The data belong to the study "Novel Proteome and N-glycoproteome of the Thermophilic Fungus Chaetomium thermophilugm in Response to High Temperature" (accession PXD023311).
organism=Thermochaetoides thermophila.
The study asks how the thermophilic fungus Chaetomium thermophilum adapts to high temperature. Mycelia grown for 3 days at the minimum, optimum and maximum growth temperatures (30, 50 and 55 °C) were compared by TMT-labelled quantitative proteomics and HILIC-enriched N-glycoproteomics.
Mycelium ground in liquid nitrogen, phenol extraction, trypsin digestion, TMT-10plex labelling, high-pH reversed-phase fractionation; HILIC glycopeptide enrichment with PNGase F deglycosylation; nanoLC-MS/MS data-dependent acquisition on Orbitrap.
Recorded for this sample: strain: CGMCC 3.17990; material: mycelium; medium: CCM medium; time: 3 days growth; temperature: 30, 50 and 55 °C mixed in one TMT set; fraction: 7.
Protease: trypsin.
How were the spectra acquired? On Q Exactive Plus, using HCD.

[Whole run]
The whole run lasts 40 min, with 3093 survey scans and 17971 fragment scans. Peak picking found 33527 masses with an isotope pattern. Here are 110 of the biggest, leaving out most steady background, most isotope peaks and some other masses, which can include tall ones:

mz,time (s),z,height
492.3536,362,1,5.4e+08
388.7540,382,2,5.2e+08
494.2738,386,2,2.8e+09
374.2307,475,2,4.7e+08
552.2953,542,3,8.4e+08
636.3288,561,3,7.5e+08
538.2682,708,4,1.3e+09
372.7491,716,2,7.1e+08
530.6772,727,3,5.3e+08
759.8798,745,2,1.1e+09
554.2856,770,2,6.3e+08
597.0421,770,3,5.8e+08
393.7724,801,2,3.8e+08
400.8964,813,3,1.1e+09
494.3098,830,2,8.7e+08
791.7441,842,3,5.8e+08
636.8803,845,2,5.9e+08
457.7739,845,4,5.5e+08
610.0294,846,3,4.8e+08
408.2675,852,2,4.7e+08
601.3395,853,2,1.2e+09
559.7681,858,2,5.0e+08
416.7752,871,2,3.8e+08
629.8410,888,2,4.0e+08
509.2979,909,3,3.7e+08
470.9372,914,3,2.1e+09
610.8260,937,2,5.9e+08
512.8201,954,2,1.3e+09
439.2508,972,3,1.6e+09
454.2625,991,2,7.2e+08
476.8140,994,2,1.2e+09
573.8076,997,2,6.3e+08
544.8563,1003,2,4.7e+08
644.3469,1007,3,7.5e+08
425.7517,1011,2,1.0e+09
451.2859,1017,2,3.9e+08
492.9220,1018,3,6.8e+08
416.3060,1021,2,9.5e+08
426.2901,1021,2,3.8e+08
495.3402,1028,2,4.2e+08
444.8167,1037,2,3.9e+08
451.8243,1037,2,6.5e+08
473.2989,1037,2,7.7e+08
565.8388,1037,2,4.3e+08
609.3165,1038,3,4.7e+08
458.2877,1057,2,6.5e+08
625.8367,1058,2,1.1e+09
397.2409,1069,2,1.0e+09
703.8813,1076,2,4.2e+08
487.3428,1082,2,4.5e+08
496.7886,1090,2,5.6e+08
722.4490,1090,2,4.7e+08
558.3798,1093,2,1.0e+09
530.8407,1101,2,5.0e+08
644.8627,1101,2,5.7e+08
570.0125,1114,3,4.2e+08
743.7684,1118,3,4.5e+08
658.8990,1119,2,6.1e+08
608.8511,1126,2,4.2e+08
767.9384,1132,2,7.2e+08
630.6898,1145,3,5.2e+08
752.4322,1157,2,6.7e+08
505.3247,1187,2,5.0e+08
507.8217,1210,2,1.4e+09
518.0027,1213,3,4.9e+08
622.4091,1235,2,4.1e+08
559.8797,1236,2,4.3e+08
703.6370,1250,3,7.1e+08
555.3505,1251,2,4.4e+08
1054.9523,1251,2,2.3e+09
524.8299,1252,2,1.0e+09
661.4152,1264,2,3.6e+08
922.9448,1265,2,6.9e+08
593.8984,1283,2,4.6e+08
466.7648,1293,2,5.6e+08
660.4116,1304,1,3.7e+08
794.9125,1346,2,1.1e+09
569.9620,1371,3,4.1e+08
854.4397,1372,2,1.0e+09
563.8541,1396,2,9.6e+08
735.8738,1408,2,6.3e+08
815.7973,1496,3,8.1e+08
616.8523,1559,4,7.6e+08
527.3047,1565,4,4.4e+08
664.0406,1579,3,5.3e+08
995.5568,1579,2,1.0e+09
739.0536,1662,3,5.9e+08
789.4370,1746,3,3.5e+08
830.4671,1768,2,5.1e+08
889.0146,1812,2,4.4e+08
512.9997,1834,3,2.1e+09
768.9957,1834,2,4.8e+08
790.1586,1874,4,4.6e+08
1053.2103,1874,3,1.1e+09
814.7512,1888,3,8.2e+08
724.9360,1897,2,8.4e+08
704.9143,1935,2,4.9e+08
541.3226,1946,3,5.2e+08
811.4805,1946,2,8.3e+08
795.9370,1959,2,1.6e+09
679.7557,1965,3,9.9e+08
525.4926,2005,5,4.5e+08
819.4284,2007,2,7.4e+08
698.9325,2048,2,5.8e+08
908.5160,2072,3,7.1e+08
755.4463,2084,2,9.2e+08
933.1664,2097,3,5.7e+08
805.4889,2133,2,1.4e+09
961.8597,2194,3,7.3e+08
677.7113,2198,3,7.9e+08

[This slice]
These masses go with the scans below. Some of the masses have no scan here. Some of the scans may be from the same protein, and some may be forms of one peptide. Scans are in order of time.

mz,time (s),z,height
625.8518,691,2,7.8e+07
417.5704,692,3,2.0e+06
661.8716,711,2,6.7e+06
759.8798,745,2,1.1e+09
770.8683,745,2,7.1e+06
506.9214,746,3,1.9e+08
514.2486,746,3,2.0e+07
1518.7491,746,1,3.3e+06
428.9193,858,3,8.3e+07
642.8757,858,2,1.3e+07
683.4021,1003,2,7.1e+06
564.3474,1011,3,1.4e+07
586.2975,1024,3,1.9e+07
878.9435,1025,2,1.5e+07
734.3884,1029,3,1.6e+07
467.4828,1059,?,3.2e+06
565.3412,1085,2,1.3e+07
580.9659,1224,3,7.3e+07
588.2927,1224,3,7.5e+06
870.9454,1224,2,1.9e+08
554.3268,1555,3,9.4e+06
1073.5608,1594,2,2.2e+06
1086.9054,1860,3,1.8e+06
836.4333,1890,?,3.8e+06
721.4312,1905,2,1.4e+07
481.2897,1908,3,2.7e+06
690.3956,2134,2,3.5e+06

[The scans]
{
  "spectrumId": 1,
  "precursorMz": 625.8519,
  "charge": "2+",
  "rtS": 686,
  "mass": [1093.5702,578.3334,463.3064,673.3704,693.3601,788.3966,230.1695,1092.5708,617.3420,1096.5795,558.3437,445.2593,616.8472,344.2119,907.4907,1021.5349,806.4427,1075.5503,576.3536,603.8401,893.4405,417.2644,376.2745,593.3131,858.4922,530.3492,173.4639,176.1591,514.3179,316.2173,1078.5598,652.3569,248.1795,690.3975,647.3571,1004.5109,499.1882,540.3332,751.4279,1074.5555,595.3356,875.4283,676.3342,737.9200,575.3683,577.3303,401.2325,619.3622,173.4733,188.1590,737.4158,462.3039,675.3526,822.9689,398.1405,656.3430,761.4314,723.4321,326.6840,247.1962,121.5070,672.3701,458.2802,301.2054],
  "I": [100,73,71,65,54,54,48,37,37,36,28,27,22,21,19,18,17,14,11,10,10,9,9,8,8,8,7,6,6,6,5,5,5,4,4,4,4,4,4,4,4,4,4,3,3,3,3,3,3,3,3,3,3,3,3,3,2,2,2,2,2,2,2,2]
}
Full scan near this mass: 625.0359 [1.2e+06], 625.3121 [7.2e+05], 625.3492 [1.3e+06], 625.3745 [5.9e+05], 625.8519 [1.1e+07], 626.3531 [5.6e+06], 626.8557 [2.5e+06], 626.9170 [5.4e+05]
Explained peaks: 376.2745 (y1 +K[+229.1629]); 463.3064 (y2 +S); 578.3334 (y3 +D); 693.3601 (y4 +N[+0.9840]); 806.4427 (y5 +L); 907.4907 (y6 +T); 344.2119 (b1 +[+229.1629]-N); 445.2593 (b2 +T); 558.3437 (b3 +L); 673.3704 (b4 +N[+0.9840]); 788.3966 (b5 +D); 875.4283 (b6 +S); 675.3526 (y4-18); 676.3342 (y4-17); 540.3332 (b3-18); 656.3430 (b4-17); 316.2173 (a1); 417.2644 (a2); 530.3492 (a3); 616.8472 (prec-18^2+); 617.3420 (prec-17^2+); 230.1695 (whole tag)
Suggested sequence: [+229.1629]-NTLN[+0.9840]DSK[+229.1629], probability 0.99

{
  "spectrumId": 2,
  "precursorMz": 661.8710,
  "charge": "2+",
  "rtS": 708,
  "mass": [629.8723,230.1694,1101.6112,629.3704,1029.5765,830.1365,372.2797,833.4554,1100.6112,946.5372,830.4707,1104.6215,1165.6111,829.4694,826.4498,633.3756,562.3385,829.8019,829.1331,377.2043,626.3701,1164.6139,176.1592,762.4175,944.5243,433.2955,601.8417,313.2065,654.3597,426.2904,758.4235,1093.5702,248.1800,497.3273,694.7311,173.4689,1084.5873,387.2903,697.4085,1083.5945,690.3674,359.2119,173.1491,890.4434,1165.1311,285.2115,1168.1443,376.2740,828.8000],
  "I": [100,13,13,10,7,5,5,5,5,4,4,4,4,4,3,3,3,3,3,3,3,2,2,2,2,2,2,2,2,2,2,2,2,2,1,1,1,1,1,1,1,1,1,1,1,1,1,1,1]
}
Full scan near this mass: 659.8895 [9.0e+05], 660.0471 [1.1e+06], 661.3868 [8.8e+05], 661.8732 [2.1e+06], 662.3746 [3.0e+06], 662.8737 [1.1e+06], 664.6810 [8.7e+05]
Explained peaks: 376.2740 (y1 +K[+229.1629]); 562.3385 (y2 +E[+57.0215]); 633.3756 (y3 +A); 762.4175 (y4 +E); 833.4554 (y5 +A); 946.5372 (y6 +I); 377.2043 (b1 +[+229.1629]-M[+15.9949]); 690.3674 (b4 +IAE); 426.2904 (b2-64); 497.3273 (b3-64); 626.3701 (b4-64); 697.4085 (b5-64); 629.8723 (prec-64^2+); 230.1694 (whole tag)
Suggested sequence: [+229.1629]-M[+15.9949]IAEAE[+57.0215]K[+229.1629], probability 0.40

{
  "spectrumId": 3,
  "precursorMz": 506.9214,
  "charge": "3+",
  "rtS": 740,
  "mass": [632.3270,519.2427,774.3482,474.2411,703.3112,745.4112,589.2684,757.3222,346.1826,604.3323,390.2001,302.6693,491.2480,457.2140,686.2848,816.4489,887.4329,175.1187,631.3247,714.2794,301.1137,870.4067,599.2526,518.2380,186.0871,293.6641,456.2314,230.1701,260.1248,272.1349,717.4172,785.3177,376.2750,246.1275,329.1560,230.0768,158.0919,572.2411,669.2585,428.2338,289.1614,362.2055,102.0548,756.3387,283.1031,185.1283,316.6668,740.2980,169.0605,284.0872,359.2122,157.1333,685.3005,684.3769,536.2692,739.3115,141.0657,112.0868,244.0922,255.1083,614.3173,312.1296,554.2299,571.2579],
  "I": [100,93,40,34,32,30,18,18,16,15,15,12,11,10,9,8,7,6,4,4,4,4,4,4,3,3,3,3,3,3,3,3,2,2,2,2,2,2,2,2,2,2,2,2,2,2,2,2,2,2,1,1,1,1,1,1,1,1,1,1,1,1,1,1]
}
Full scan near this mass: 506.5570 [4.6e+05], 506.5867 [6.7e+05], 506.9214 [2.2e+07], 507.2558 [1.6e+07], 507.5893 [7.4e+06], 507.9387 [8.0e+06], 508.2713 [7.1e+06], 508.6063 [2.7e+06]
Explained peaks: 175.1187 (y1 +R); 289.1614 (y2 +N); 346.1826 (y3 +G); 474.2411 (y4 +Q); 589.2684 (y5 +D); 703.3112 (y6 +N); 774.3482 (y7 +A); 887.4329 (y8 +I); 390.2001 (b1 +[+229.1629]-C[+57.0215]); 519.2427 (b2 +E); 632.3270 (b3 +I); 745.4112 (b4 +I); 816.4489 (b5 +A); 158.0919 (y1-17); 272.1349 (y2-17); 329.1560 (y3-17); 456.2314 (y4-18); 457.2140 (y4-17); 571.2579 (y5-18); 572.2411 (y5-17); 685.3005 (y6-18); 686.2848 (y6-17); 756.3387 (y7-18); 757.3222 (y7-17); 870.4067 (y8-17); 614.3173 (b3-18); 362.2055 (a1); 491.2480 (a2); 604.3323 (a3); 717.4172 (a4); 157.1333 (internal IA-28); 185.1283 (internal IA); 186.0871 (internal AN); 230.0768 (internal ND); 244.0922 (internal DQ); 301.1137 (internal AND); 102.0548 (immonium E); 112.0868 (immonium R-17); 230.1701 (whole tag)
Suggested sequence: [+229.1629]-C[+57.0215]EIIANDQGNR, probability 0.99

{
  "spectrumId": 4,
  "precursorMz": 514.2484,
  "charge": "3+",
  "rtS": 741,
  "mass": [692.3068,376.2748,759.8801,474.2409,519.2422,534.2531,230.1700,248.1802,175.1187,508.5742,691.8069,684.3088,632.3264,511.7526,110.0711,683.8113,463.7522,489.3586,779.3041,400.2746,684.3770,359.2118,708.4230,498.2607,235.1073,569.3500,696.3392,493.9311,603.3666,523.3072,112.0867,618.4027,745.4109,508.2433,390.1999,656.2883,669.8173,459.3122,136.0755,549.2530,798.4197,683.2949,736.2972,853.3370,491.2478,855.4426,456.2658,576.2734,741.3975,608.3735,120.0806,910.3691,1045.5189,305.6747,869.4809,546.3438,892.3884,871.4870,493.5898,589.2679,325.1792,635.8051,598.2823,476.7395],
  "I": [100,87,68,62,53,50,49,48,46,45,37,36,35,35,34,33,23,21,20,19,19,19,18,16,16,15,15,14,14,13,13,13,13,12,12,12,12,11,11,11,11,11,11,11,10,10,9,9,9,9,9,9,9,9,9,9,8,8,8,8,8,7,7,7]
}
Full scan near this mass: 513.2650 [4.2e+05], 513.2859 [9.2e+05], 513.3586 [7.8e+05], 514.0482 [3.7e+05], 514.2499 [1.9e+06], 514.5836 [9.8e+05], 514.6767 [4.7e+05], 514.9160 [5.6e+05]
Compared with scan 3, the neutral mass is about 21.98 Da heavier. Recurring here: scan 3's b1, b2, b3, b4, y1 and y4.
Explained peaks: 175.1187 (y1 +R); 474.2409 (y4 +QGN); 511.7526 (y9^2+); 576.2734 (y10^2+ +E); 390.1999 (b1 +[+229.1629]-C[+57.0215]); 519.2422 (b2 +E); 632.3264 (b3 +I); 745.4109 (b4 +I); 779.3041 (y7-17); 892.3884 (y8-17); 491.2478 (a2); 508.2433 (prec-18^3+); 508.5742 (prec-17^3+); 112.0867 (immonium R-17); 230.1700 (whole tag)
Suggested sequence: [+229.1629]-C[+57.0215]EIIANDQGNR with a sodium ion in place of a proton (+21.982 Da); the site is not settled, probability 0.90

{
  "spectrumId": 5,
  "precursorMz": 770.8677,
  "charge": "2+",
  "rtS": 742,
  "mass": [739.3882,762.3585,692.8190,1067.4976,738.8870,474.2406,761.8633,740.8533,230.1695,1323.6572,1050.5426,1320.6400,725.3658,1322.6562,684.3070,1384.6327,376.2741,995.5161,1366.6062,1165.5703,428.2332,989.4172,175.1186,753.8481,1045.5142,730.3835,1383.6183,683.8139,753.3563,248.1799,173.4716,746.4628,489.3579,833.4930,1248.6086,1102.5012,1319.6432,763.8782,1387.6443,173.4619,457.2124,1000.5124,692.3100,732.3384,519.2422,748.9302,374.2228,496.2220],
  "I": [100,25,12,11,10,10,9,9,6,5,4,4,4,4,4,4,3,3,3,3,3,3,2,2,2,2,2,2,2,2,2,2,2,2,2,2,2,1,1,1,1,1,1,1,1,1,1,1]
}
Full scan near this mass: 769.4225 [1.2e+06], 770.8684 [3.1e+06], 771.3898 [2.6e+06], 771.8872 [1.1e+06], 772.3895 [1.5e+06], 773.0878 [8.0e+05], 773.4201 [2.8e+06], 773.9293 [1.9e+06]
Explained peaks: 175.1186 (y1 +R); 474.2406 (y4 +QGN); 519.2422 (b2 +[+229.1629]-C[+57.0215]E); 1067.4976 (b7); 457.2124 (y4-17); 761.8633 (prec-18^2+); 762.3585 (prec-17^2+); 230.1695 (whole tag)
Suggested sequence: [+229.1629]-C[+57.0215]EIIANDQGNR + a sodium ion in place of a proton (+21.982 Da) (site open), probability 0.35

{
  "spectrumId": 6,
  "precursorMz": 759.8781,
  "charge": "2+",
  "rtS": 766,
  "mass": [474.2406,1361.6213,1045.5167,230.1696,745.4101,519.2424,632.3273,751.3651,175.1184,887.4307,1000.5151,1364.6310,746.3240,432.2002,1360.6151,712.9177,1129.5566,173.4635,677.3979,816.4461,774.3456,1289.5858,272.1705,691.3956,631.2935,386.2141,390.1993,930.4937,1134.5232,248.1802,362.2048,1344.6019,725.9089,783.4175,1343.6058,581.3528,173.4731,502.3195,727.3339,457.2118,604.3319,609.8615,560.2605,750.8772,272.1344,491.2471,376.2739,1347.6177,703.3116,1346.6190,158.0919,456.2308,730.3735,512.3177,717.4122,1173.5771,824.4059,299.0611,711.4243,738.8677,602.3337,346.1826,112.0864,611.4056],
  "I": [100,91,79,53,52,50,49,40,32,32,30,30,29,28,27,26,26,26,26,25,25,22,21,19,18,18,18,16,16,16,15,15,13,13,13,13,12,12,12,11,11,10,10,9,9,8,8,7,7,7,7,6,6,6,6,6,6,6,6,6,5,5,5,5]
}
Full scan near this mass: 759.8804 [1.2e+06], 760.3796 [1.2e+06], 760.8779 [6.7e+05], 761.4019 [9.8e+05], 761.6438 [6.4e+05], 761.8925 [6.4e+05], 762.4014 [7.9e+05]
The same neutral mass as scan 3, in a different charge state and at about the same time. The peaks in common include scan 3's b4, b5, y1, y3, y4, y6, y7 and y8.
Explained peaks: 175.1184 (y1 +R); 346.1826 (y3 +GN); 474.2406 (y4 +Q); 703.3116 (y6 +ND); 774.3456 (y7 +A); 887.4307 (y8 +I); 1000.5151 (y9 +I); 1129.5566 (y10 +E); 390.1993 (b1 +[+229.1629]-C[+57.0215]); 519.2424 (b2 +E); 632.3273 (b3 +I); 745.4101 (b4 +I); 816.4461 (b5 +A); 930.4937 (b6 +N); 1045.5167 (b7 +D); 1173.5771 (b8 +Q); 158.0919 (y1-17); 272.1344 (y2-17); 456.2308 (y4-18); 457.2118 (y4-17); 362.2048 (a1); 491.2471 (a2); 604.3319 (a3); 717.4122 (a4); 750.8772 (prec-18^2+); 751.3651 (prec-17^2+); 112.0864 (immonium R-17); 230.1696 (whole tag)
Suggested sequence: [+229.1629]-C[+57.0215]EIIANDQGNR, probability 0.99

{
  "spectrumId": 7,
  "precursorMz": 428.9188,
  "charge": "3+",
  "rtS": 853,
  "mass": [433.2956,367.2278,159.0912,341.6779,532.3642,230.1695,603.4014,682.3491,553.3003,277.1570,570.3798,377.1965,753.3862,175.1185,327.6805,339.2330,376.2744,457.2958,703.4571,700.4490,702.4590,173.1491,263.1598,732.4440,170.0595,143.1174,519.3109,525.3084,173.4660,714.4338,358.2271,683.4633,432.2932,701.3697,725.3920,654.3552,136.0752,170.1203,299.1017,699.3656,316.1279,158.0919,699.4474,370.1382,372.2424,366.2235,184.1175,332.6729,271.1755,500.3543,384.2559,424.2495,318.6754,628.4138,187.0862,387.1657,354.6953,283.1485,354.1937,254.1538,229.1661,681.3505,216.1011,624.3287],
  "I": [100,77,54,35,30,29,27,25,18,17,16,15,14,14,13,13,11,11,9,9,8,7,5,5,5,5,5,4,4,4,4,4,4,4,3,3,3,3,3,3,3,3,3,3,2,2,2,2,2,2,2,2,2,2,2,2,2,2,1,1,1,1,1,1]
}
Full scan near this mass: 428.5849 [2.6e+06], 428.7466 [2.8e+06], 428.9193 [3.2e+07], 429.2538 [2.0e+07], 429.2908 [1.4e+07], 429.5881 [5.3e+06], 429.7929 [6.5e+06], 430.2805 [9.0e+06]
Explained peaks: 376.2744 (y1 +K[+229.1629]); 433.2956 (y2 +G); 532.3642 (y3 +V); 603.4014 (y4 +A); 732.4440 (y5 +E); 367.2278 (b1 +[+229.1629]-H); 184.1175 (b1^2+); 277.1570 (b2^2+ +W); 682.3491 (b3 +E); 341.6779 (b3^2+); 753.3862 (b4 +A); 377.1965 (b4^2+); 714.4338 (y5-18); 332.6729 (b3-18^2+); 339.2330 (a1); 525.3084 (a2); 654.3552 (a3); 725.3920 (a4); 316.1279 (internal WE); 387.1657 (internal WEA); 159.0912 (immonium W); 230.1695 (whole tag)
Suggested sequence: [+229.1629]-HWEAVGK[+229.1629], probability 0.99

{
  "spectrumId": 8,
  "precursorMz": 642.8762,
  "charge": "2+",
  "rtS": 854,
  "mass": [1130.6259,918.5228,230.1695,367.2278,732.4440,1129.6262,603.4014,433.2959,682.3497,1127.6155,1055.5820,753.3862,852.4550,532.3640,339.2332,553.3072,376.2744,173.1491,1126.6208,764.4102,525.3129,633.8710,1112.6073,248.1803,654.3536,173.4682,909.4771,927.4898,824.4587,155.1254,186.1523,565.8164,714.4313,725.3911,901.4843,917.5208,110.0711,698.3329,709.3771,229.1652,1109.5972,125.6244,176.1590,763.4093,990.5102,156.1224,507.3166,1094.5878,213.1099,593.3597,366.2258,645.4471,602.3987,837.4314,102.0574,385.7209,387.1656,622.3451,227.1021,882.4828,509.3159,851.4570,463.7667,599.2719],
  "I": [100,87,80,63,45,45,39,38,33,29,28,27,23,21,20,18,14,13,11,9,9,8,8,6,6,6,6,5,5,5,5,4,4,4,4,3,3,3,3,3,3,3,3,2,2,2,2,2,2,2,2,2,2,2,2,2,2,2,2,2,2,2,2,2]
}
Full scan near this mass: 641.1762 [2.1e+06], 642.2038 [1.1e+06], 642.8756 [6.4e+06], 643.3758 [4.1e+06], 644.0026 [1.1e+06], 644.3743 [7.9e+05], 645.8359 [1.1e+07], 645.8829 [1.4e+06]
Same neutral mass as scan 7, at another charge and at about the same time. Shared peaks include scan 7's b1, b3, b4, y1, y2, y3, y4 and y5.
Explained peaks: 376.2744 (y1 +K[+229.1629]); 433.2959 (y2 +G); 532.3640 (y3 +V); 603.4014 (y4 +A); 732.4440 (y5 +E); 918.5228 (y6 +W); 367.2278 (b1 +[+229.1629]-H); 553.3072 (b2 +W); 682.3497 (b3 +E); 753.3862 (b4 +A); 852.4550 (b5 +V); 909.4771 (b6 +G); 714.4313 (y5-18); 339.2332 (a1); 525.3129 (a2); 654.3536 (a3); 725.3911 (a4); 824.4587 (a5); 633.8710 (prec-18^2+); 387.1656 (internal WEA); 110.0711 (immonium H); 230.1695 (whole tag)
Suggested sequence: [+229.1629]-HWEAVGK[+229.1629], probability 0.99

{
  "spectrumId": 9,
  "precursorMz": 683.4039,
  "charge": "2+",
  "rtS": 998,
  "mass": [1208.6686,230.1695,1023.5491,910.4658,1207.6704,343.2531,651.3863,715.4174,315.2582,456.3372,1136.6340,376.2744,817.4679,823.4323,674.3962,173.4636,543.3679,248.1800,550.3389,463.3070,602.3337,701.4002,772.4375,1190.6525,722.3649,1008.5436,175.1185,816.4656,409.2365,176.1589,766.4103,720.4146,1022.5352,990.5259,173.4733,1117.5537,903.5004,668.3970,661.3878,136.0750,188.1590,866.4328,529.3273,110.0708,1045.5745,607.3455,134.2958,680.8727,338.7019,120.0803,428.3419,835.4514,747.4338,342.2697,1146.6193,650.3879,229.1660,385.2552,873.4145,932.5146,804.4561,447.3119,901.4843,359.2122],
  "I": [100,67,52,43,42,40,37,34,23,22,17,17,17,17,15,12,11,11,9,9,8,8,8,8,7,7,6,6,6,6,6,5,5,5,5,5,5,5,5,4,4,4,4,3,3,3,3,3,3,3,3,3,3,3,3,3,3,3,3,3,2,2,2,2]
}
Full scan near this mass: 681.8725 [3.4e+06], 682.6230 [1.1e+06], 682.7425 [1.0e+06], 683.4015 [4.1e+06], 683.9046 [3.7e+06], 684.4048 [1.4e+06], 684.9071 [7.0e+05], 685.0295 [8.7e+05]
Explained peaks: 376.2744 (y1 +K[+229.1629]); 463.3070 (y2 +S); 550.3389 (y3 +S); 651.3863 (y4 +T); 766.4103 (y5 +D); 823.4323 (y6 +G); 910.4658 (y7 +S); 1023.5491 (y8 +L); 343.2531 (b1 +[+229.1629]-I); 456.3372 (b2 +L); 543.3679 (b3 +S); 715.4174 (b5 +GD); 816.4656 (b6 +T); 903.5004 (b7 +S); 990.5259 (b8 +S); 315.2582 (a1); 428.3419 (a2); 674.3962 (prec-18^2+); 230.1695 (whole tag)
Suggested sequence: [+229.1629]-ILSGDTSSK[+229.1629], probability 0.99

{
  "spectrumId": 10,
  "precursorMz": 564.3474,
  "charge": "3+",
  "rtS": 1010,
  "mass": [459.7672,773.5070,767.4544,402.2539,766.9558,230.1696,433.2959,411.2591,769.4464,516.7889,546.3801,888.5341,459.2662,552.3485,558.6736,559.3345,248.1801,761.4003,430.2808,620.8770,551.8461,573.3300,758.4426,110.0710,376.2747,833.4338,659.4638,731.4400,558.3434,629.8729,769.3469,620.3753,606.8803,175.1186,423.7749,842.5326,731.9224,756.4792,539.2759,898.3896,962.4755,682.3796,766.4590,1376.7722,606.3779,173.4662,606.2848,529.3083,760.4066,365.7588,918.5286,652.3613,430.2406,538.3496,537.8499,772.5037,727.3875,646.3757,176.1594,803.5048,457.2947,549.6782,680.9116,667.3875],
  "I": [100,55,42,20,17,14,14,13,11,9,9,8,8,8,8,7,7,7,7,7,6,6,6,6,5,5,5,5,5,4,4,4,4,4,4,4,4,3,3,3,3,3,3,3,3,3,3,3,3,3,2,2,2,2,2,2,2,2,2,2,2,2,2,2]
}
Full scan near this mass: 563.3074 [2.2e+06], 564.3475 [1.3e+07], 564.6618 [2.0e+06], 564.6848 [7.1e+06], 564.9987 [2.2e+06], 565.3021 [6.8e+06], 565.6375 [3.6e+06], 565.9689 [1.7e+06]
Explained peaks: 376.2747 (y1 +K[+229.1629]); 433.2959 (y2 +G); 546.3801 (y3 +L); 659.4638 (y4 +L); 773.5070 (y5 +N); 888.5341 (y6 +N[+0.9840]); 680.9116 (y8^2+ +K[+229.1629]D); 803.5048 (b3 +[+229.1629]-TK[+229.1629]D); 402.2539 (b3^2+); 918.5286 (b4 +N[+0.9840]); 459.7672 (b4^2+); 516.7889 (b5^2+ +N); 573.3300 (b6^2+ +L); 629.8729 (b7^2+ +L); 756.4792 (y5-17); 558.3434 (prec-18^3+); 558.6736 (prec-17^3+); 230.1696 (whole tag)
Suggested sequence: [+229.1629]-TK[+229.1629]DN[+0.9840]NLLGK[+229.1629], probability 0.99

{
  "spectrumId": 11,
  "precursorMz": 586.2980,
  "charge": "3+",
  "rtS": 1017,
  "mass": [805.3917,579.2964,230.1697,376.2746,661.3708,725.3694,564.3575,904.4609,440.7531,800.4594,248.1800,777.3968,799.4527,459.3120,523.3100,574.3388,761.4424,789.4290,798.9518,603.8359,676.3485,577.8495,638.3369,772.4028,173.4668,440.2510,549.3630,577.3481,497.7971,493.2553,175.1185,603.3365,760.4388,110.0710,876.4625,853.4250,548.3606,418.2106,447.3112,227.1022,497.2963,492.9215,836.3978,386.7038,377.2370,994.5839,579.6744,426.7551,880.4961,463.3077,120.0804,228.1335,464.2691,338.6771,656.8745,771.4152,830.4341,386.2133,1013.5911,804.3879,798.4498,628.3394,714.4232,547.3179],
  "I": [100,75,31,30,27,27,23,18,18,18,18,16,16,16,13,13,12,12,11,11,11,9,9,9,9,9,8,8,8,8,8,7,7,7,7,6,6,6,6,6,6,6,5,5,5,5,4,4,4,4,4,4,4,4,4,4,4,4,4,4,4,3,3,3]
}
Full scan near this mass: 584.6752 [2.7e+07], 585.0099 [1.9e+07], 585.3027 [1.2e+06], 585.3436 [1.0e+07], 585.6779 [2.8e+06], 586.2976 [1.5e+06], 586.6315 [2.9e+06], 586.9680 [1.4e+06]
Explained peaks: 376.2746 (y1 +K[+229.1629]); 523.3100 (y2 +M[+15.9949]); 638.3369 (y3 +D); 725.3694 (y4 +S); 853.4250 (y5 +Q); 377.2370 (b1 +[+229.1629]-F); 464.2691 (b2 +S); 579.2964 (b3 +D); 676.3485 (b4 +P); 805.3917 (b5 +E); 904.4609 (b6 +V); 459.3120 (y2-64); 574.3388 (y3-64); 661.3708 (y4-64); 789.4290 (y5-64); 836.3978 (y5-17); 418.2106 (y5-18^2+); 777.3968 (a5); 876.4625 (a6); 227.1022 (internal PE); 228.1335 (internal VQ); 120.0804 (immonium F); 230.1697 (whole tag)
Suggested sequence: [+229.1629]-FSDPEVQSDM[+15.9949]K[+229.1629], probability 0.99

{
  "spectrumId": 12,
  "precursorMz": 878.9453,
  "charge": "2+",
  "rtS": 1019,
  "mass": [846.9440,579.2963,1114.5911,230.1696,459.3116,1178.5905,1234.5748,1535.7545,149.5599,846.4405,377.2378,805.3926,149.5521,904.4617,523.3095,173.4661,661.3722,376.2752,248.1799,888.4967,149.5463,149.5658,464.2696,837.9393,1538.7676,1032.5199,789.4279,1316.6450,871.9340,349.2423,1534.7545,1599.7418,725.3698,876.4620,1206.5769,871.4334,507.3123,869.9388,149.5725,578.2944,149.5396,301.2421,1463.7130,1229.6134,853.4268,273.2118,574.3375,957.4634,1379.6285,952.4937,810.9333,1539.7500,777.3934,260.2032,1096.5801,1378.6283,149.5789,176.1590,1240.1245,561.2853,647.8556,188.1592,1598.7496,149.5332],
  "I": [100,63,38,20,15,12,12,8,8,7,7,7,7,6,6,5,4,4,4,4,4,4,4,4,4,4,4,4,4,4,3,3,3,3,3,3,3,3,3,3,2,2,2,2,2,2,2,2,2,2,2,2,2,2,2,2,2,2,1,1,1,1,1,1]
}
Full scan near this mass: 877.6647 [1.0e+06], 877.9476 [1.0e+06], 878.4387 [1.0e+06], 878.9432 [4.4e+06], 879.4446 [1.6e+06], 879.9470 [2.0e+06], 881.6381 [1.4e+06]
The same neutral mass as scan 11, in a different charge state and at about the same time. The peaks in common include scan 11's b2, b3, b5, b6, y1, y2, y4 and y5.
Explained peaks: 376.2752 (y1 +K[+229.1629]); 523.3095 (y2 +M[+15.9949]); 725.3698 (y4 +SD); 853.4268 (y5 +Q); 952.4937 (y6 +V); 1178.5905 (y8 +PE); 377.2378 (b1 +[+229.1629]-F); 464.2696 (b2 +S); 579.2963 (b3 +D); 805.3926 (b5 +PE); 904.4617 (b6 +V); 1032.5199 (b7 +Q); 1234.5748 (b9 +SD); 459.3116 (y2-64); 574.3375 (y3-64); 661.3722 (y4-64); 789.4279 (y5-64); 888.4967 (y6-64); 1114.5911 (y8-64); 1229.6134 (y9-64); 1316.6450 (y10-64); 561.2853 (b3-18); 349.2423 (a1); 777.3934 (a5); 876.4620 (a6); 1206.5769 (a9); 846.9440 (prec-64^2+); 869.9388 (prec-18^2+); 230.1696 (whole tag)
Suggested sequence: [+229.1629]-FSDPEVQSDM[+15.9949]K[+229.1629], probability 0.99

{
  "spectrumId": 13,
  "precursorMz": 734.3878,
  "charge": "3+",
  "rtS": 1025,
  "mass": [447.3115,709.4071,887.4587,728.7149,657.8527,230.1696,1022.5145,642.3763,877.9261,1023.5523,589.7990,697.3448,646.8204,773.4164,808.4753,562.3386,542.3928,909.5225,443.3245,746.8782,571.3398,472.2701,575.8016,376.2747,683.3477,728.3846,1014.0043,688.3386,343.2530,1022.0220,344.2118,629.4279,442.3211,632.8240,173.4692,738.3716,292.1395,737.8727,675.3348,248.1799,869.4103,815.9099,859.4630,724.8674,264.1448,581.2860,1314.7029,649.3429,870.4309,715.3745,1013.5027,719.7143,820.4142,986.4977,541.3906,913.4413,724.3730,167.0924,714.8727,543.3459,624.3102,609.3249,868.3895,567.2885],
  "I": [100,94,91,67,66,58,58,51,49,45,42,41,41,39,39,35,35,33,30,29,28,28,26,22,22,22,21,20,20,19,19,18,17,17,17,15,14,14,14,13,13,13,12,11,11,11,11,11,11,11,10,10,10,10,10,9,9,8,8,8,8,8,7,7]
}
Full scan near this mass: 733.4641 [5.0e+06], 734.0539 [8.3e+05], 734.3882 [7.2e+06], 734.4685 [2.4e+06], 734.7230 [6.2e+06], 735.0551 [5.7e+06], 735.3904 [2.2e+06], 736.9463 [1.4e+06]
Explained peaks: 376.2747 (y1 +K[+229.1629]); 447.3115 (y2 +A); 562.3386 (y3 +D); 709.4071 (y4 +F); 808.4753 (y5 +V); 909.5225 (y6 +T); 609.3249 (y8^2+ +H[+57.0215]N); 1314.7029 (y9 +P); 657.8527 (y9^2+); 714.8727 (y10^2+ +N); 815.9099 (y12^2+ +AM); 344.2118 (b1 +[+229.1629]-N); 472.2701 (b2 +Q); 571.3398 (b3 +V); 642.3763 (b4 +A); 773.4164 (b5 +M); 887.4587 (b6 +N); 589.7990 (b8^2+ +PH[+57.0215]); 646.8204 (b9^2+ +N); 697.3448 (b10^2+ +T); 746.8782 (b11^2+ +V); 820.4142 (b12^2+ +F); 877.9261 (b13^2+ +D); 913.4413 (b14^2+ +A); 649.3429 (y9-17^2+); 870.4309 (b6-17); 581.2860 (b8-17^2+); 688.3386 (b10-18^2+); 737.8727 (b11-18^2+); 738.3716 (b11-17^2+); 869.4103 (b13-17^2+); 543.3459 (a3); 859.4630 (a6); 728.3846 (prec-18^3+); 728.7149 (prec-17^3+); 264.1448 (internal PH[+57.0215]-28); 292.1395 (internal PH[+57.0215]); 230.1696 (whole tag); 715.3745 (y10^2+ 13C)
Suggested sequence: [+229.1629]-NQVAMNPH[+57.0215]NTVFDAK[+229.1629], probability 0.90

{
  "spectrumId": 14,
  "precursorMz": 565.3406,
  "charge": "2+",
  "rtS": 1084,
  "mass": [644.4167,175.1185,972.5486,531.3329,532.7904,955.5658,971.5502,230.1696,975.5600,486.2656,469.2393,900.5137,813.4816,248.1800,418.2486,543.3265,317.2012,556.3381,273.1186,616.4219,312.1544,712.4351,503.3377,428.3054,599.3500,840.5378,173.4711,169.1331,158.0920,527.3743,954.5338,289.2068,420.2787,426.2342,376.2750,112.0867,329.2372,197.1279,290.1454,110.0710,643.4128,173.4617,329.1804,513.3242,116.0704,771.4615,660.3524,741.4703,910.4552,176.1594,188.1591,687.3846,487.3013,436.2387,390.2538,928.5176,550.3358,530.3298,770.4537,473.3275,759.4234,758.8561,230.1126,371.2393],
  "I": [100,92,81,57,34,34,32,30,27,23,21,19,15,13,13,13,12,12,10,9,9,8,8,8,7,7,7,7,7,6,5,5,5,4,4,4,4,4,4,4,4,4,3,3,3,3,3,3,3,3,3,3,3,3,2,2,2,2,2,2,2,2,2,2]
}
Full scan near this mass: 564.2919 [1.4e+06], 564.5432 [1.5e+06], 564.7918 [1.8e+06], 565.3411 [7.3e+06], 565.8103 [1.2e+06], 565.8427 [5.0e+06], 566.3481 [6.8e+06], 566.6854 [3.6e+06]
Explained peaks: 175.1185 (y1 +R); 290.1454 (y2 +D); 486.2656 (y4 +PV); 599.3500 (y5 +I); 712.4351 (y6 +L); 813.4816 (y7 +T); 317.2012 (b1 +[+229.1629]-S); 418.2486 (b2 +T); 531.3329 (b3 +L); 644.4167 (b4 +I); 741.4703 (b5 +P); 840.5378 (b6 +V); 955.5658 (b7 +D); 158.0920 (y1-17); 273.1186 (y2-17); 469.2393 (y4-17); 513.3242 (b3-18); 289.2068 (a1); 390.2538 (a2); 503.3377 (a3); 616.4219 (a4); 556.3381 (prec-18^2+); 169.1331 (internal PV-28); 197.1279 (internal PV); 312.1544 (internal PVD); 112.0867 (immonium R-17); 230.1696 (whole tag)
Suggested sequence: [+229.1629]-STLIPVDR, probability 0.99

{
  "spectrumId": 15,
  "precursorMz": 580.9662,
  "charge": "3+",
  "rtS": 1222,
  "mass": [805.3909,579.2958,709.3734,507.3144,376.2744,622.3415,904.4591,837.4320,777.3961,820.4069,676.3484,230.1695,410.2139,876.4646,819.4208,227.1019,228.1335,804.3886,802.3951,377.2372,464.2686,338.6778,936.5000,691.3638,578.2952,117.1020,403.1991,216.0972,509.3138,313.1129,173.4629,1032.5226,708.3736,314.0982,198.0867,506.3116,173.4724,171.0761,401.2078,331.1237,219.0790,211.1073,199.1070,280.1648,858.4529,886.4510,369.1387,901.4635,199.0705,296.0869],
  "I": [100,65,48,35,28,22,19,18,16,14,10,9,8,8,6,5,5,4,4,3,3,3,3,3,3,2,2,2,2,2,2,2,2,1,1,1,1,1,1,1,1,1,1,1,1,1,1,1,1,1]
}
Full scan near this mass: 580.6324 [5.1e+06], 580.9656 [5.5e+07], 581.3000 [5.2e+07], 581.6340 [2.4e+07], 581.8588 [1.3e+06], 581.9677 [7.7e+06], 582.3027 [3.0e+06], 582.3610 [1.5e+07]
Compared with scan 11, the neutral mass is about 16.00 Da lighter. Shared peaks include that scan's b1, b2, b3, b4, b5, b6 and y1. Shifted by that mass: scan 11's y2 to 507.3144, y3 to 622.3415, y4 to 709.3734, y5 to 837.4320.
Explained peaks: 376.2744 (y1 +K[+229.1629]); 507.3144 (y2 +M); 622.3415 (y3 +D); 709.3734 (y4 +S); 837.4320 (y5 +Q); 936.5000 (y6 +V); 377.2372 (b1 +[+229.1629]-F); 464.2686 (b2 +S); 579.2958 (b3 +D); 676.3484 (b4 +P); 805.3909 (b5 +E); 904.4591 (b6 +V); 1032.5226 (b7 +Q); 691.3638 (y4-18); 819.4208 (y5-18); 820.4069 (y5-17); 410.2139 (y5-18^2+); 886.4510 (b6-18); 777.3961 (a5); 876.4646 (a6); 198.0867 (internal QS-18); 199.1070 (internal PE-28); 216.0972 (internal QS); 227.1019 (internal PE); 228.1335 (internal VQ); 313.1129 (internal QSD-18); 331.1237 (internal QSD); 230.1695 (whole tag)
Suggested sequence: [+229.1629]-FSDPEVQSDMK[+229.1629], probability 0.99

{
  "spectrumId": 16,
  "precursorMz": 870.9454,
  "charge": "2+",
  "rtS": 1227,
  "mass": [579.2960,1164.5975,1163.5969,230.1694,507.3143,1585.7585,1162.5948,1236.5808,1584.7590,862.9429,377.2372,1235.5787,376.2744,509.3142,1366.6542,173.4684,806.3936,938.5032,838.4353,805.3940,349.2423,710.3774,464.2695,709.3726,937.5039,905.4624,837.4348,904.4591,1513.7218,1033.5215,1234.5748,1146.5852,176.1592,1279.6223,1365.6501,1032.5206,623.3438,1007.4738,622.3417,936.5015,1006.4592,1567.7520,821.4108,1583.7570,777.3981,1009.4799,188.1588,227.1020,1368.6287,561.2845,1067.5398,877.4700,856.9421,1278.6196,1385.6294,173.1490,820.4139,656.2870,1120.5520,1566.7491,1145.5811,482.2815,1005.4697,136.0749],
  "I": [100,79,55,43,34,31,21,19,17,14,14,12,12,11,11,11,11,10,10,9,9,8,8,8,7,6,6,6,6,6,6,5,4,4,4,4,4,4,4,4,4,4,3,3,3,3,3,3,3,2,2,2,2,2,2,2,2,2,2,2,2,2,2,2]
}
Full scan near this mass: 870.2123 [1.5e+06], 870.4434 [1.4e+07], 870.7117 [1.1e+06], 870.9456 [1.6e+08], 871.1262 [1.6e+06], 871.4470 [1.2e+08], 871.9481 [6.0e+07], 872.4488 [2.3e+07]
Same neutral mass as scan 15, at another charge and at about the same time. Shared peaks include that scan's b6, b7, y1, y2, y3, y4, y5 and y6.
Explained peaks: 376.2744 (y1 +K[+229.1629]); 507.3143 (y2 +M); 622.3417 (y3 +D); 709.3726 (y4 +S); 837.4348 (y5 +Q); 936.5015 (y6 +V); 1162.5948 (y8 +PE); 377.2372 (b1 +[+229.1629]-F); 464.2695 (b2 +S); 579.2960 (b3 +D); 805.3940 (b5 +PE); 904.4591 (b6 +V); 1032.5206 (b7 +Q); 1234.5748 (b9 +SD); 561.2845 (b3-18); 349.2423 (a1); 777.3981 (a5); 656.2870 (internal PEVQSD); 230.1694 (whole tag); 905.4624 (b6 13C)
Suggested sequence: [+229.1629]-FSDPEVQSDMK[+229.1629], probability 0.99

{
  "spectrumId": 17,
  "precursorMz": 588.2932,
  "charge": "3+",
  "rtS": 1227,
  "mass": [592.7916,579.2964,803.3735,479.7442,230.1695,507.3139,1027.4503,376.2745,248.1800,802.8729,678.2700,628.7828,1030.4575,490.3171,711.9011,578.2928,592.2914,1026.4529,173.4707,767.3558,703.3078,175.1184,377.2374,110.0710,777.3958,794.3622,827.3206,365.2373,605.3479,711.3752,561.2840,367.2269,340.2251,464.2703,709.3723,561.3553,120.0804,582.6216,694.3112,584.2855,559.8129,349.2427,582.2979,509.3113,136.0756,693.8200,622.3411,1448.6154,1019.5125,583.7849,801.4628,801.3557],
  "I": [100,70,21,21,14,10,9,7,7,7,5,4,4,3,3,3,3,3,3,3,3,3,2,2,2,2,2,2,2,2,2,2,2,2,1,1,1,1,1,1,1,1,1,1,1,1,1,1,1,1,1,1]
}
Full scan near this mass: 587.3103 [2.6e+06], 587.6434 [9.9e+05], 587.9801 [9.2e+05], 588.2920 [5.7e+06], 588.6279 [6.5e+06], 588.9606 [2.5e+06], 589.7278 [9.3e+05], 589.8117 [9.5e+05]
Explained peaks: none made
Suggested sequence: unassigned

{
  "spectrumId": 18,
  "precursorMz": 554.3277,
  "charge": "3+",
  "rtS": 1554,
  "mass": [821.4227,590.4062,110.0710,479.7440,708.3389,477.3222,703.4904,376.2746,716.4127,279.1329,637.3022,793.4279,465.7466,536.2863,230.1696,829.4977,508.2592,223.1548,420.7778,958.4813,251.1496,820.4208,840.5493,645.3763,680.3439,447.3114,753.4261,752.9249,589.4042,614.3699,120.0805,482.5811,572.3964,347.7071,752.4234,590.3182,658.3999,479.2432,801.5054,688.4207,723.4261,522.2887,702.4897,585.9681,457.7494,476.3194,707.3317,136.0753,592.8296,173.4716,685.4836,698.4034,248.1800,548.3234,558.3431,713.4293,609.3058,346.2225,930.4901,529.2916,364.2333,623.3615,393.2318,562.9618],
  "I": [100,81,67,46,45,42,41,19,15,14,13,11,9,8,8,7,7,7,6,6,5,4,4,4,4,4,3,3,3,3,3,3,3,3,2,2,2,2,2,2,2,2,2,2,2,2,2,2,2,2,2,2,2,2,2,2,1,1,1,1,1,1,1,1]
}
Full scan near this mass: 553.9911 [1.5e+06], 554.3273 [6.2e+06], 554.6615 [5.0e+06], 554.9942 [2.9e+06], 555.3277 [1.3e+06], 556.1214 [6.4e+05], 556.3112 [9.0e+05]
Explained peaks: 376.2746 (y1 +K[+229.1629]); 477.3222 (y2 +T); 590.4062 (y3 +L); 703.4904 (y4 +I); 840.5493 (y5 +H); 420.7778 (y5^2+); 393.2318 (b1 +[+229.1629]-Y); 508.2592 (b2 +D); 637.3022 (b3 +E); 708.3389 (b4 +A); 821.4227 (b5 +L); 958.4813 (b6 +H); 479.7440 (b6^2+); 536.2863 (b7^2+ +I); 592.8296 (b8^2+ +L); 572.3964 (y3-18); 685.4836 (y4-18); 609.3058 (a3); 680.3439 (a4); 793.4279 (a5); 930.4901 (a6); 548.3234 (prec-18^3+); 223.1548 (internal LH-28); 251.1496 (internal LH); 364.2333 (internal LHI); 110.0710 (immonium H); 136.0753 (immonium Y); 230.1696 (whole tag)
Suggested sequence: [+229.1629]-YDEALHILTK[+229.1629], probability 0.99

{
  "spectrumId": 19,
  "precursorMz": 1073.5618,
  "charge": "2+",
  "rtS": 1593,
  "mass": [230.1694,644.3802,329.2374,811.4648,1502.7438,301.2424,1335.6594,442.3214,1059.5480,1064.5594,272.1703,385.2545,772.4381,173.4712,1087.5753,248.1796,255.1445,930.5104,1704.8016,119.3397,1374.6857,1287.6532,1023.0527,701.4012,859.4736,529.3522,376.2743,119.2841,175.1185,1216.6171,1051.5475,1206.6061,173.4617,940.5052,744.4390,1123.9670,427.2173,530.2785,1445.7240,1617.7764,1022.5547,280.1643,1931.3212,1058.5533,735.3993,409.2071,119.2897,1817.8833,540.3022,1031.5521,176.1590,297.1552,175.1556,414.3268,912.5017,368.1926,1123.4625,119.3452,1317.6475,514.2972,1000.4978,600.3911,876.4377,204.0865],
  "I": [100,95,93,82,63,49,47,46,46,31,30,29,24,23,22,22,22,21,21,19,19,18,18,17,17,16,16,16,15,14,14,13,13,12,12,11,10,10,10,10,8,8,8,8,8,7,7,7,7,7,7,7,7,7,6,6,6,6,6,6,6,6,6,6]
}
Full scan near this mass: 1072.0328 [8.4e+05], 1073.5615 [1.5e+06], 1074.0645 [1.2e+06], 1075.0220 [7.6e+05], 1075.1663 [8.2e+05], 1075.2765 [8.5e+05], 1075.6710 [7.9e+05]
Explained peaks: 175.1185 (y1 +R); 272.1703 (y2 +P); 385.2545 (y3 +I); 514.2972 (y4 +E); 811.4648 (y7 +PVT); 940.5052 (y8 +E); 1087.5753 (y9 +F); 1216.6171 (y10 +E); 1287.6532 (y11 +A); 1374.6857 (y12 +S); 1445.7240 (y13 +A); 1502.7438 (y14 +G); 1617.7764 (y15 +D); 1704.8016 (y16 +S); 1817.8833 (y17 +I); 329.2374 (b1 +[+229.1629]-V); 442.3214 (b2 +I); 529.3522 (b3 +S); 644.3802 (b4 +D); 701.4012 (b5 +G); 772.4381 (b6 +A); 859.4736 (b7 +S); 930.5104 (b8 +A); 1059.5480 (b9 +E); 1206.6061 (b10 +F); 1335.6594 (b11 +E); 255.1445 (y2-17); 912.5017 (b8-18); 1317.6475 (b11-18); 301.2424 (a1); 414.3268 (a2); 744.4390 (a6); 1031.5521 (a9); 1064.5594 (prec-18^2+); 427.2173 (internal EPVT); 540.3022 (internal PVTEI); 230.1694 (whole tag)
Suggested sequence: [+229.1629]-VISDGASAEFEPVTEIPR, probability 0.99

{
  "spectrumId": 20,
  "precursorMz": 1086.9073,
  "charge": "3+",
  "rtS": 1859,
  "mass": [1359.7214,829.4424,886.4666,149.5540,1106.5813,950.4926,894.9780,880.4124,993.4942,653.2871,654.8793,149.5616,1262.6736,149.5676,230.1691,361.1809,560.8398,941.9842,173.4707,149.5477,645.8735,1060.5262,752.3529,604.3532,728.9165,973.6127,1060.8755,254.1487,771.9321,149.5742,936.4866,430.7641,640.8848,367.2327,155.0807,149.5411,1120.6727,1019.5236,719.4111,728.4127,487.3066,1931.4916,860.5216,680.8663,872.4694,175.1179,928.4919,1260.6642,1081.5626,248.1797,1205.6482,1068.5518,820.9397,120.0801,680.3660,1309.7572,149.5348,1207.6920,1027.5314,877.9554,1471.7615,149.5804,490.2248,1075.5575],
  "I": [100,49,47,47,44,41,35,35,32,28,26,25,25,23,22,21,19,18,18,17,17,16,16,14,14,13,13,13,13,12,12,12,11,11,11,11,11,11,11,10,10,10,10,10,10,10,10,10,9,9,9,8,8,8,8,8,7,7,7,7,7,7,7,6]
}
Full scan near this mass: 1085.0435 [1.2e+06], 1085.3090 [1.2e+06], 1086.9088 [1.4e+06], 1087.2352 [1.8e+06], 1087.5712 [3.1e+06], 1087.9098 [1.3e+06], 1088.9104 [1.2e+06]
Explained peaks: 175.1179 (y1 +R); 361.1809 (y3 +GE); 490.2248 (y4 +E); 653.2871 (y5 +Y); 752.3529 (y6 +V); 880.4124 (y7 +Q); 993.4942 (y8 +I); 1106.5813 (y9 +L); 1205.6482 (y10 +V); 1262.6736 (y11 +G); 1359.7214 (y12 +P); 680.3660 (y12^2+); 860.5216 (b3 +[+229.1629]-K[+229.1629]SE[+57.0215]); 430.7641 (b3^2+); 973.6127 (b4 +I); 487.3066 (b4^2+); 1120.6727 (b5 +F); 560.8398 (b5^2+); 604.3532 (b6^2+ +S); 654.8793 (b7^2+ +T); 728.4127 (b8^2+ +F); 771.9321 (b9^2+ +S); 829.4424 (b10^2+ +D); 886.4666 (b11^2+ +N); 950.4926 (b12^2+ +Q); 1027.5314 (b14^2+ +PG); 645.8735 (b7-18^2+); 719.4111 (b8-18^2+); 877.9554 (b11-17^2+); 941.9842 (b12-17^2+); 1068.5518 (b15-17^2+); 155.0807 (internal PG); 254.1487 (internal PGV); 367.2327 (internal PGVL); 120.0801 (immonium F); 230.1691 (whole tag); 680.8663 (y12^2+ 13C); 728.9165 (b8^2+ 13C)
Suggested sequence: [+229.1629]-K[+229.1629]SE[+57.0215]IFSTFSDNQPGVLIQVYEGER, probability 0.75

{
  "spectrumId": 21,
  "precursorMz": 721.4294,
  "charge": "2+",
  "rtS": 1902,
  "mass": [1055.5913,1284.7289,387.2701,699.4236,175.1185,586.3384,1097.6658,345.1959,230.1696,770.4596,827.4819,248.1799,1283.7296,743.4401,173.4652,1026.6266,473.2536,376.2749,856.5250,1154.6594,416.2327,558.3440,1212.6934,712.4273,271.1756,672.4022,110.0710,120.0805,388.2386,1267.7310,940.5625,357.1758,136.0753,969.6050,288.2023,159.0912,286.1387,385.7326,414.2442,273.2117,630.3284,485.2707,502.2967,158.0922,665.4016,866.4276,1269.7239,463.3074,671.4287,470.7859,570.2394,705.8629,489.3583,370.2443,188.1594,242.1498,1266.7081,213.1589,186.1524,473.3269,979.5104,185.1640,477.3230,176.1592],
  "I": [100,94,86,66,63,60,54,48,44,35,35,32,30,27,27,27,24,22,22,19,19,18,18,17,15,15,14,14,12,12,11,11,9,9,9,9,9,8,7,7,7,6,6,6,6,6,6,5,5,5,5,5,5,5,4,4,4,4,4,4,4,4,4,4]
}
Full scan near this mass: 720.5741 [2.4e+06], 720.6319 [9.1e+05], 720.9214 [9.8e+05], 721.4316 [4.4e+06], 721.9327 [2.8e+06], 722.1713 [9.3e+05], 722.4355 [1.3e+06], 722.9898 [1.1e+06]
Explained peaks: 175.1185 (y1 +R); 288.2023 (y2 +L); 387.2701 (y3 +V); 502.2967 (y4 +N[+0.9840]); 672.4022 (y6 +GL); 743.4401 (y7 +A); 856.5250 (y8 +I); 969.6050 (y9 +L); 1026.6266 (y10 +G); 1097.6658 (y11 +A); 345.1959 (b1 +[+229.1629]-D); 416.2327 (b2 +A); 473.2536 (b3 +G); 586.3384 (b4 +L); 699.4236 (b5 +I); 770.4596 (b6 +A); 827.4819 (b7 +G); 940.5625 (b8 +L); 1055.5913 (b9 +N[+0.9840]); 1154.6594 (b10 +V); 158.0922 (y1-17); 271.1756 (y2-17); 370.2443 (y3-17); 485.2707 (y4-17); 388.2386 (a2); 558.3440 (a4); 671.4287 (a5); 712.4273 (prec-18^2+); 185.1640 (internal VL-28); 213.1589 (internal VL); 242.1498 (internal AGL); 286.1387 (internal GLN[+0.9840]); 357.1758 (internal AGLN[+0.9840]); 230.1696 (whole tag)
Suggested sequence: [+229.1629]-DAGLIAGLN[+0.9840]VLR, probability 0.99

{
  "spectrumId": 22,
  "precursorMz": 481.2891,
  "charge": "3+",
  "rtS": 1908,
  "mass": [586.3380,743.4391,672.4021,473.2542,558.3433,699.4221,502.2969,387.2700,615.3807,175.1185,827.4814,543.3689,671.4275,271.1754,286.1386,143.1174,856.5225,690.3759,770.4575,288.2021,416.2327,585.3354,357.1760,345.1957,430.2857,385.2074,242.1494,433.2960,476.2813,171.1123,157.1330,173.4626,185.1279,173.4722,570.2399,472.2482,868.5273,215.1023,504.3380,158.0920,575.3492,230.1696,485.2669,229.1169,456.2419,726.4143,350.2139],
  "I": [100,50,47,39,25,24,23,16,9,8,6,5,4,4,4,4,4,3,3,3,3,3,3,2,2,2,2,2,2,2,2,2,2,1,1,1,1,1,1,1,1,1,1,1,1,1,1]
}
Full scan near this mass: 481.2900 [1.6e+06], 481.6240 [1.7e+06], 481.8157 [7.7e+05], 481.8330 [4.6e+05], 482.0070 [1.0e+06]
Same neutral mass as scan 21, in a different charge state and at about the same time. Recurring here: scan 21's b7, y1, y2, y3, y4, y6, y7 and y8.
Explained peaks: 175.1185 (y1 +R); 288.2021 (y2 +L); 387.2700 (y3 +V); 502.2969 (y4 +N[+0.9840]); 615.3807 (y5 +L); 672.4021 (y6 +G); 743.4391 (y7 +A); 856.5225 (y8 +I); 345.1957 (b1 +[+229.1629]-D); 416.2327 (b2 +A); 473.2542 (b3 +G); 586.3380 (b4 +L); 699.4221 (b5 +I); 770.4575 (b6 +A); 827.4814 (b7 +G); 158.0920 (y1-17); 271.1754 (y2-17); 485.2669 (y4-17); 726.4143 (y7-17); 558.3433 (a4); 671.4275 (a5); 143.1174 (internal GL-28); 157.1330 (internal IA-28); 171.1123 (internal GL); 185.1279 (internal IA); 215.1023 (internal N[+0.9840]V); 229.1169 (internal LN[+0.9840]); 242.1494 (internal AGL); 286.1386 (internal GLN[+0.9840]); 357.1760 (internal AGLN[+0.9840]); 385.2074 (internal GLN[+0.9840]V); 230.1696 (whole tag)
Suggested sequence: [+229.1629]-DAGLIAGLN[+0.9840]VLR, probability 0.99

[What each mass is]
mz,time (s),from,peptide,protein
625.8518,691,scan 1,[+229.1629]-NTLN[+0.9840]DSK[+229.1629],Heat shock protein 70-like protein (G0RYP6)
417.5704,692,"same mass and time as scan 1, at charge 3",[+229.1629]-NTLN[+0.9840]DSK[+229.1629],Heat shock protein 70-like protein (G0RYP6)
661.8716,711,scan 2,[+229.1629]-M[+15.9949]IAEAE[+57.0215]K[+229.1629] (only a guess),"Heat shock protein 70-like protein (G0RYP6), if the peptide is right"
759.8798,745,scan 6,[+229.1629]-C[+57.0215]EIIANDQGNR,Heat shock protein 70-like protein (G0RYP6)
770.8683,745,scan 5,"[+229.1629]-C[+57.0215]EIIANDQGNR plus a sodium ion in place of a proton (+21.982 Da), site not determined (only a guess)","Heat shock protein 70-like protein (G0RYP6), if the peptide is right"
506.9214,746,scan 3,[+229.1629]-C[+57.0215]EIIANDQGNR,Heat shock protein 70-like protein (G0RYP6)
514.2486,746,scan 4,"[+229.1629]-C[+57.0215]EIIANDQGNR, carrying a sodium ion in place of a proton (+21.982 Da) at an undetermined site",Heat shock protein 70-like protein (G0RYP6)
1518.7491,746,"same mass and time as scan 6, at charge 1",[+229.1629]-C[+57.0215]EIIANDQGNR,Heat shock protein 70-like protein (G0RYP6)
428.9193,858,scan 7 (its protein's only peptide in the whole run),[+229.1629]-HWEAVGK[+229.1629],Dl-glycerol-3-phosphatase-like protein (G0SEW4) (rests on one peptide)
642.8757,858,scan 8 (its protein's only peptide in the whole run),[+229.1629]-HWEAVGK[+229.1629],Dl-glycerol-3-phosphatase-like protein (G0SEW4) (rests on one peptide)
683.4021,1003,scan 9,[+229.1629]-ILSGDTSSK[+229.1629],Heat shock protein 70-like protein (G0RYP6)
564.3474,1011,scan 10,[+229.1629]-TK[+229.1629]DN[+0.9840]NLLGK[+229.1629],Heat shock protein 70-like protein (G0RYP6)
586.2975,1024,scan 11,[+229.1629]-FSDPEVQSDM[+15.9949]K[+229.1629],Heat shock protein 70-like protein (G0RYP6)
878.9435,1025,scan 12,[+229.1629]-FSDPEVQSDM[+15.9949]K[+229.1629],Heat shock protein 70-like protein (G0RYP6)
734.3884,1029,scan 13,[+229.1629]-NQVAMNPH[+57.0215]NTVFDAK[+229.1629],Heat shock protein 70-like protein (G0RYP6)
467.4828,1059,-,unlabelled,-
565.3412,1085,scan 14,[+229.1629]-STLIPVDR,Heat shock protein 70-like protein (G0RYP6)
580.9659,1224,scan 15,[+229.1629]-FSDPEVQSDMK[+229.1629],Heat shock protein 70-like protein (G0RYP6)
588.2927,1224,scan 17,unlabelled,-
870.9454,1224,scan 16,[+229.1629]-FSDPEVQSDMK[+229.1629],Heat shock protein 70-like protein (G0RYP6)
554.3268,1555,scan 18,[+229.1629]-YDEALHILTK[+229.1629],Major facilitator superfamily (MFS) profile domain-containing protein (G0S8S9)
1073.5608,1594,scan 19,[+229.1629]-VISDGASAEFEPVTEIPR,Major facilitator superfamily (MFS) profile domain-containing protein (G0S8S9)
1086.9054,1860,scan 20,[+229.1629]-K[+229.1629]SE[+57.0215]IFSTFSDNQPGVLIQVYEGER (uncertain),"Heat shock protein 70-like protein (G0RYP6), if the peptide is right"
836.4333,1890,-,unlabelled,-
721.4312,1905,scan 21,[+229.1629]-DAGLIAGLN[+0.9840]VLR,Heat shock protein 70-like protein (G0RYP6)
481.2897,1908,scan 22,[+229.1629]-DAGLIAGLN[+0.9840]VLR,Heat shock protein 70-like protein (G0RYP6)
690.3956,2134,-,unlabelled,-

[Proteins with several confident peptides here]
- Scans 1, 3, 4, 6, 9, 10, 11, 12, 13, 14, 15, 16, 21 and 22: 8 peptides of Heat shock protein 70-like protein (CTHT_0007430, G0RYP6, Chaetomium thermophilum). These scans cover residues 24-34, 55-69, 76-86, 158-169, 310-317, 377-385, 449-457 and 550-556 of its 649 residues. Scans 2, 5 and 20 may belong here too.
- Scans 18 and 19: 2 peptides of Major facilitator superfamily (MFS) profile domain-containing protein (CTHT_0040210, G0S8S9, Chaetomium thermophilum). These scans cover residues 4-21 and 242-251 of its 538 residues.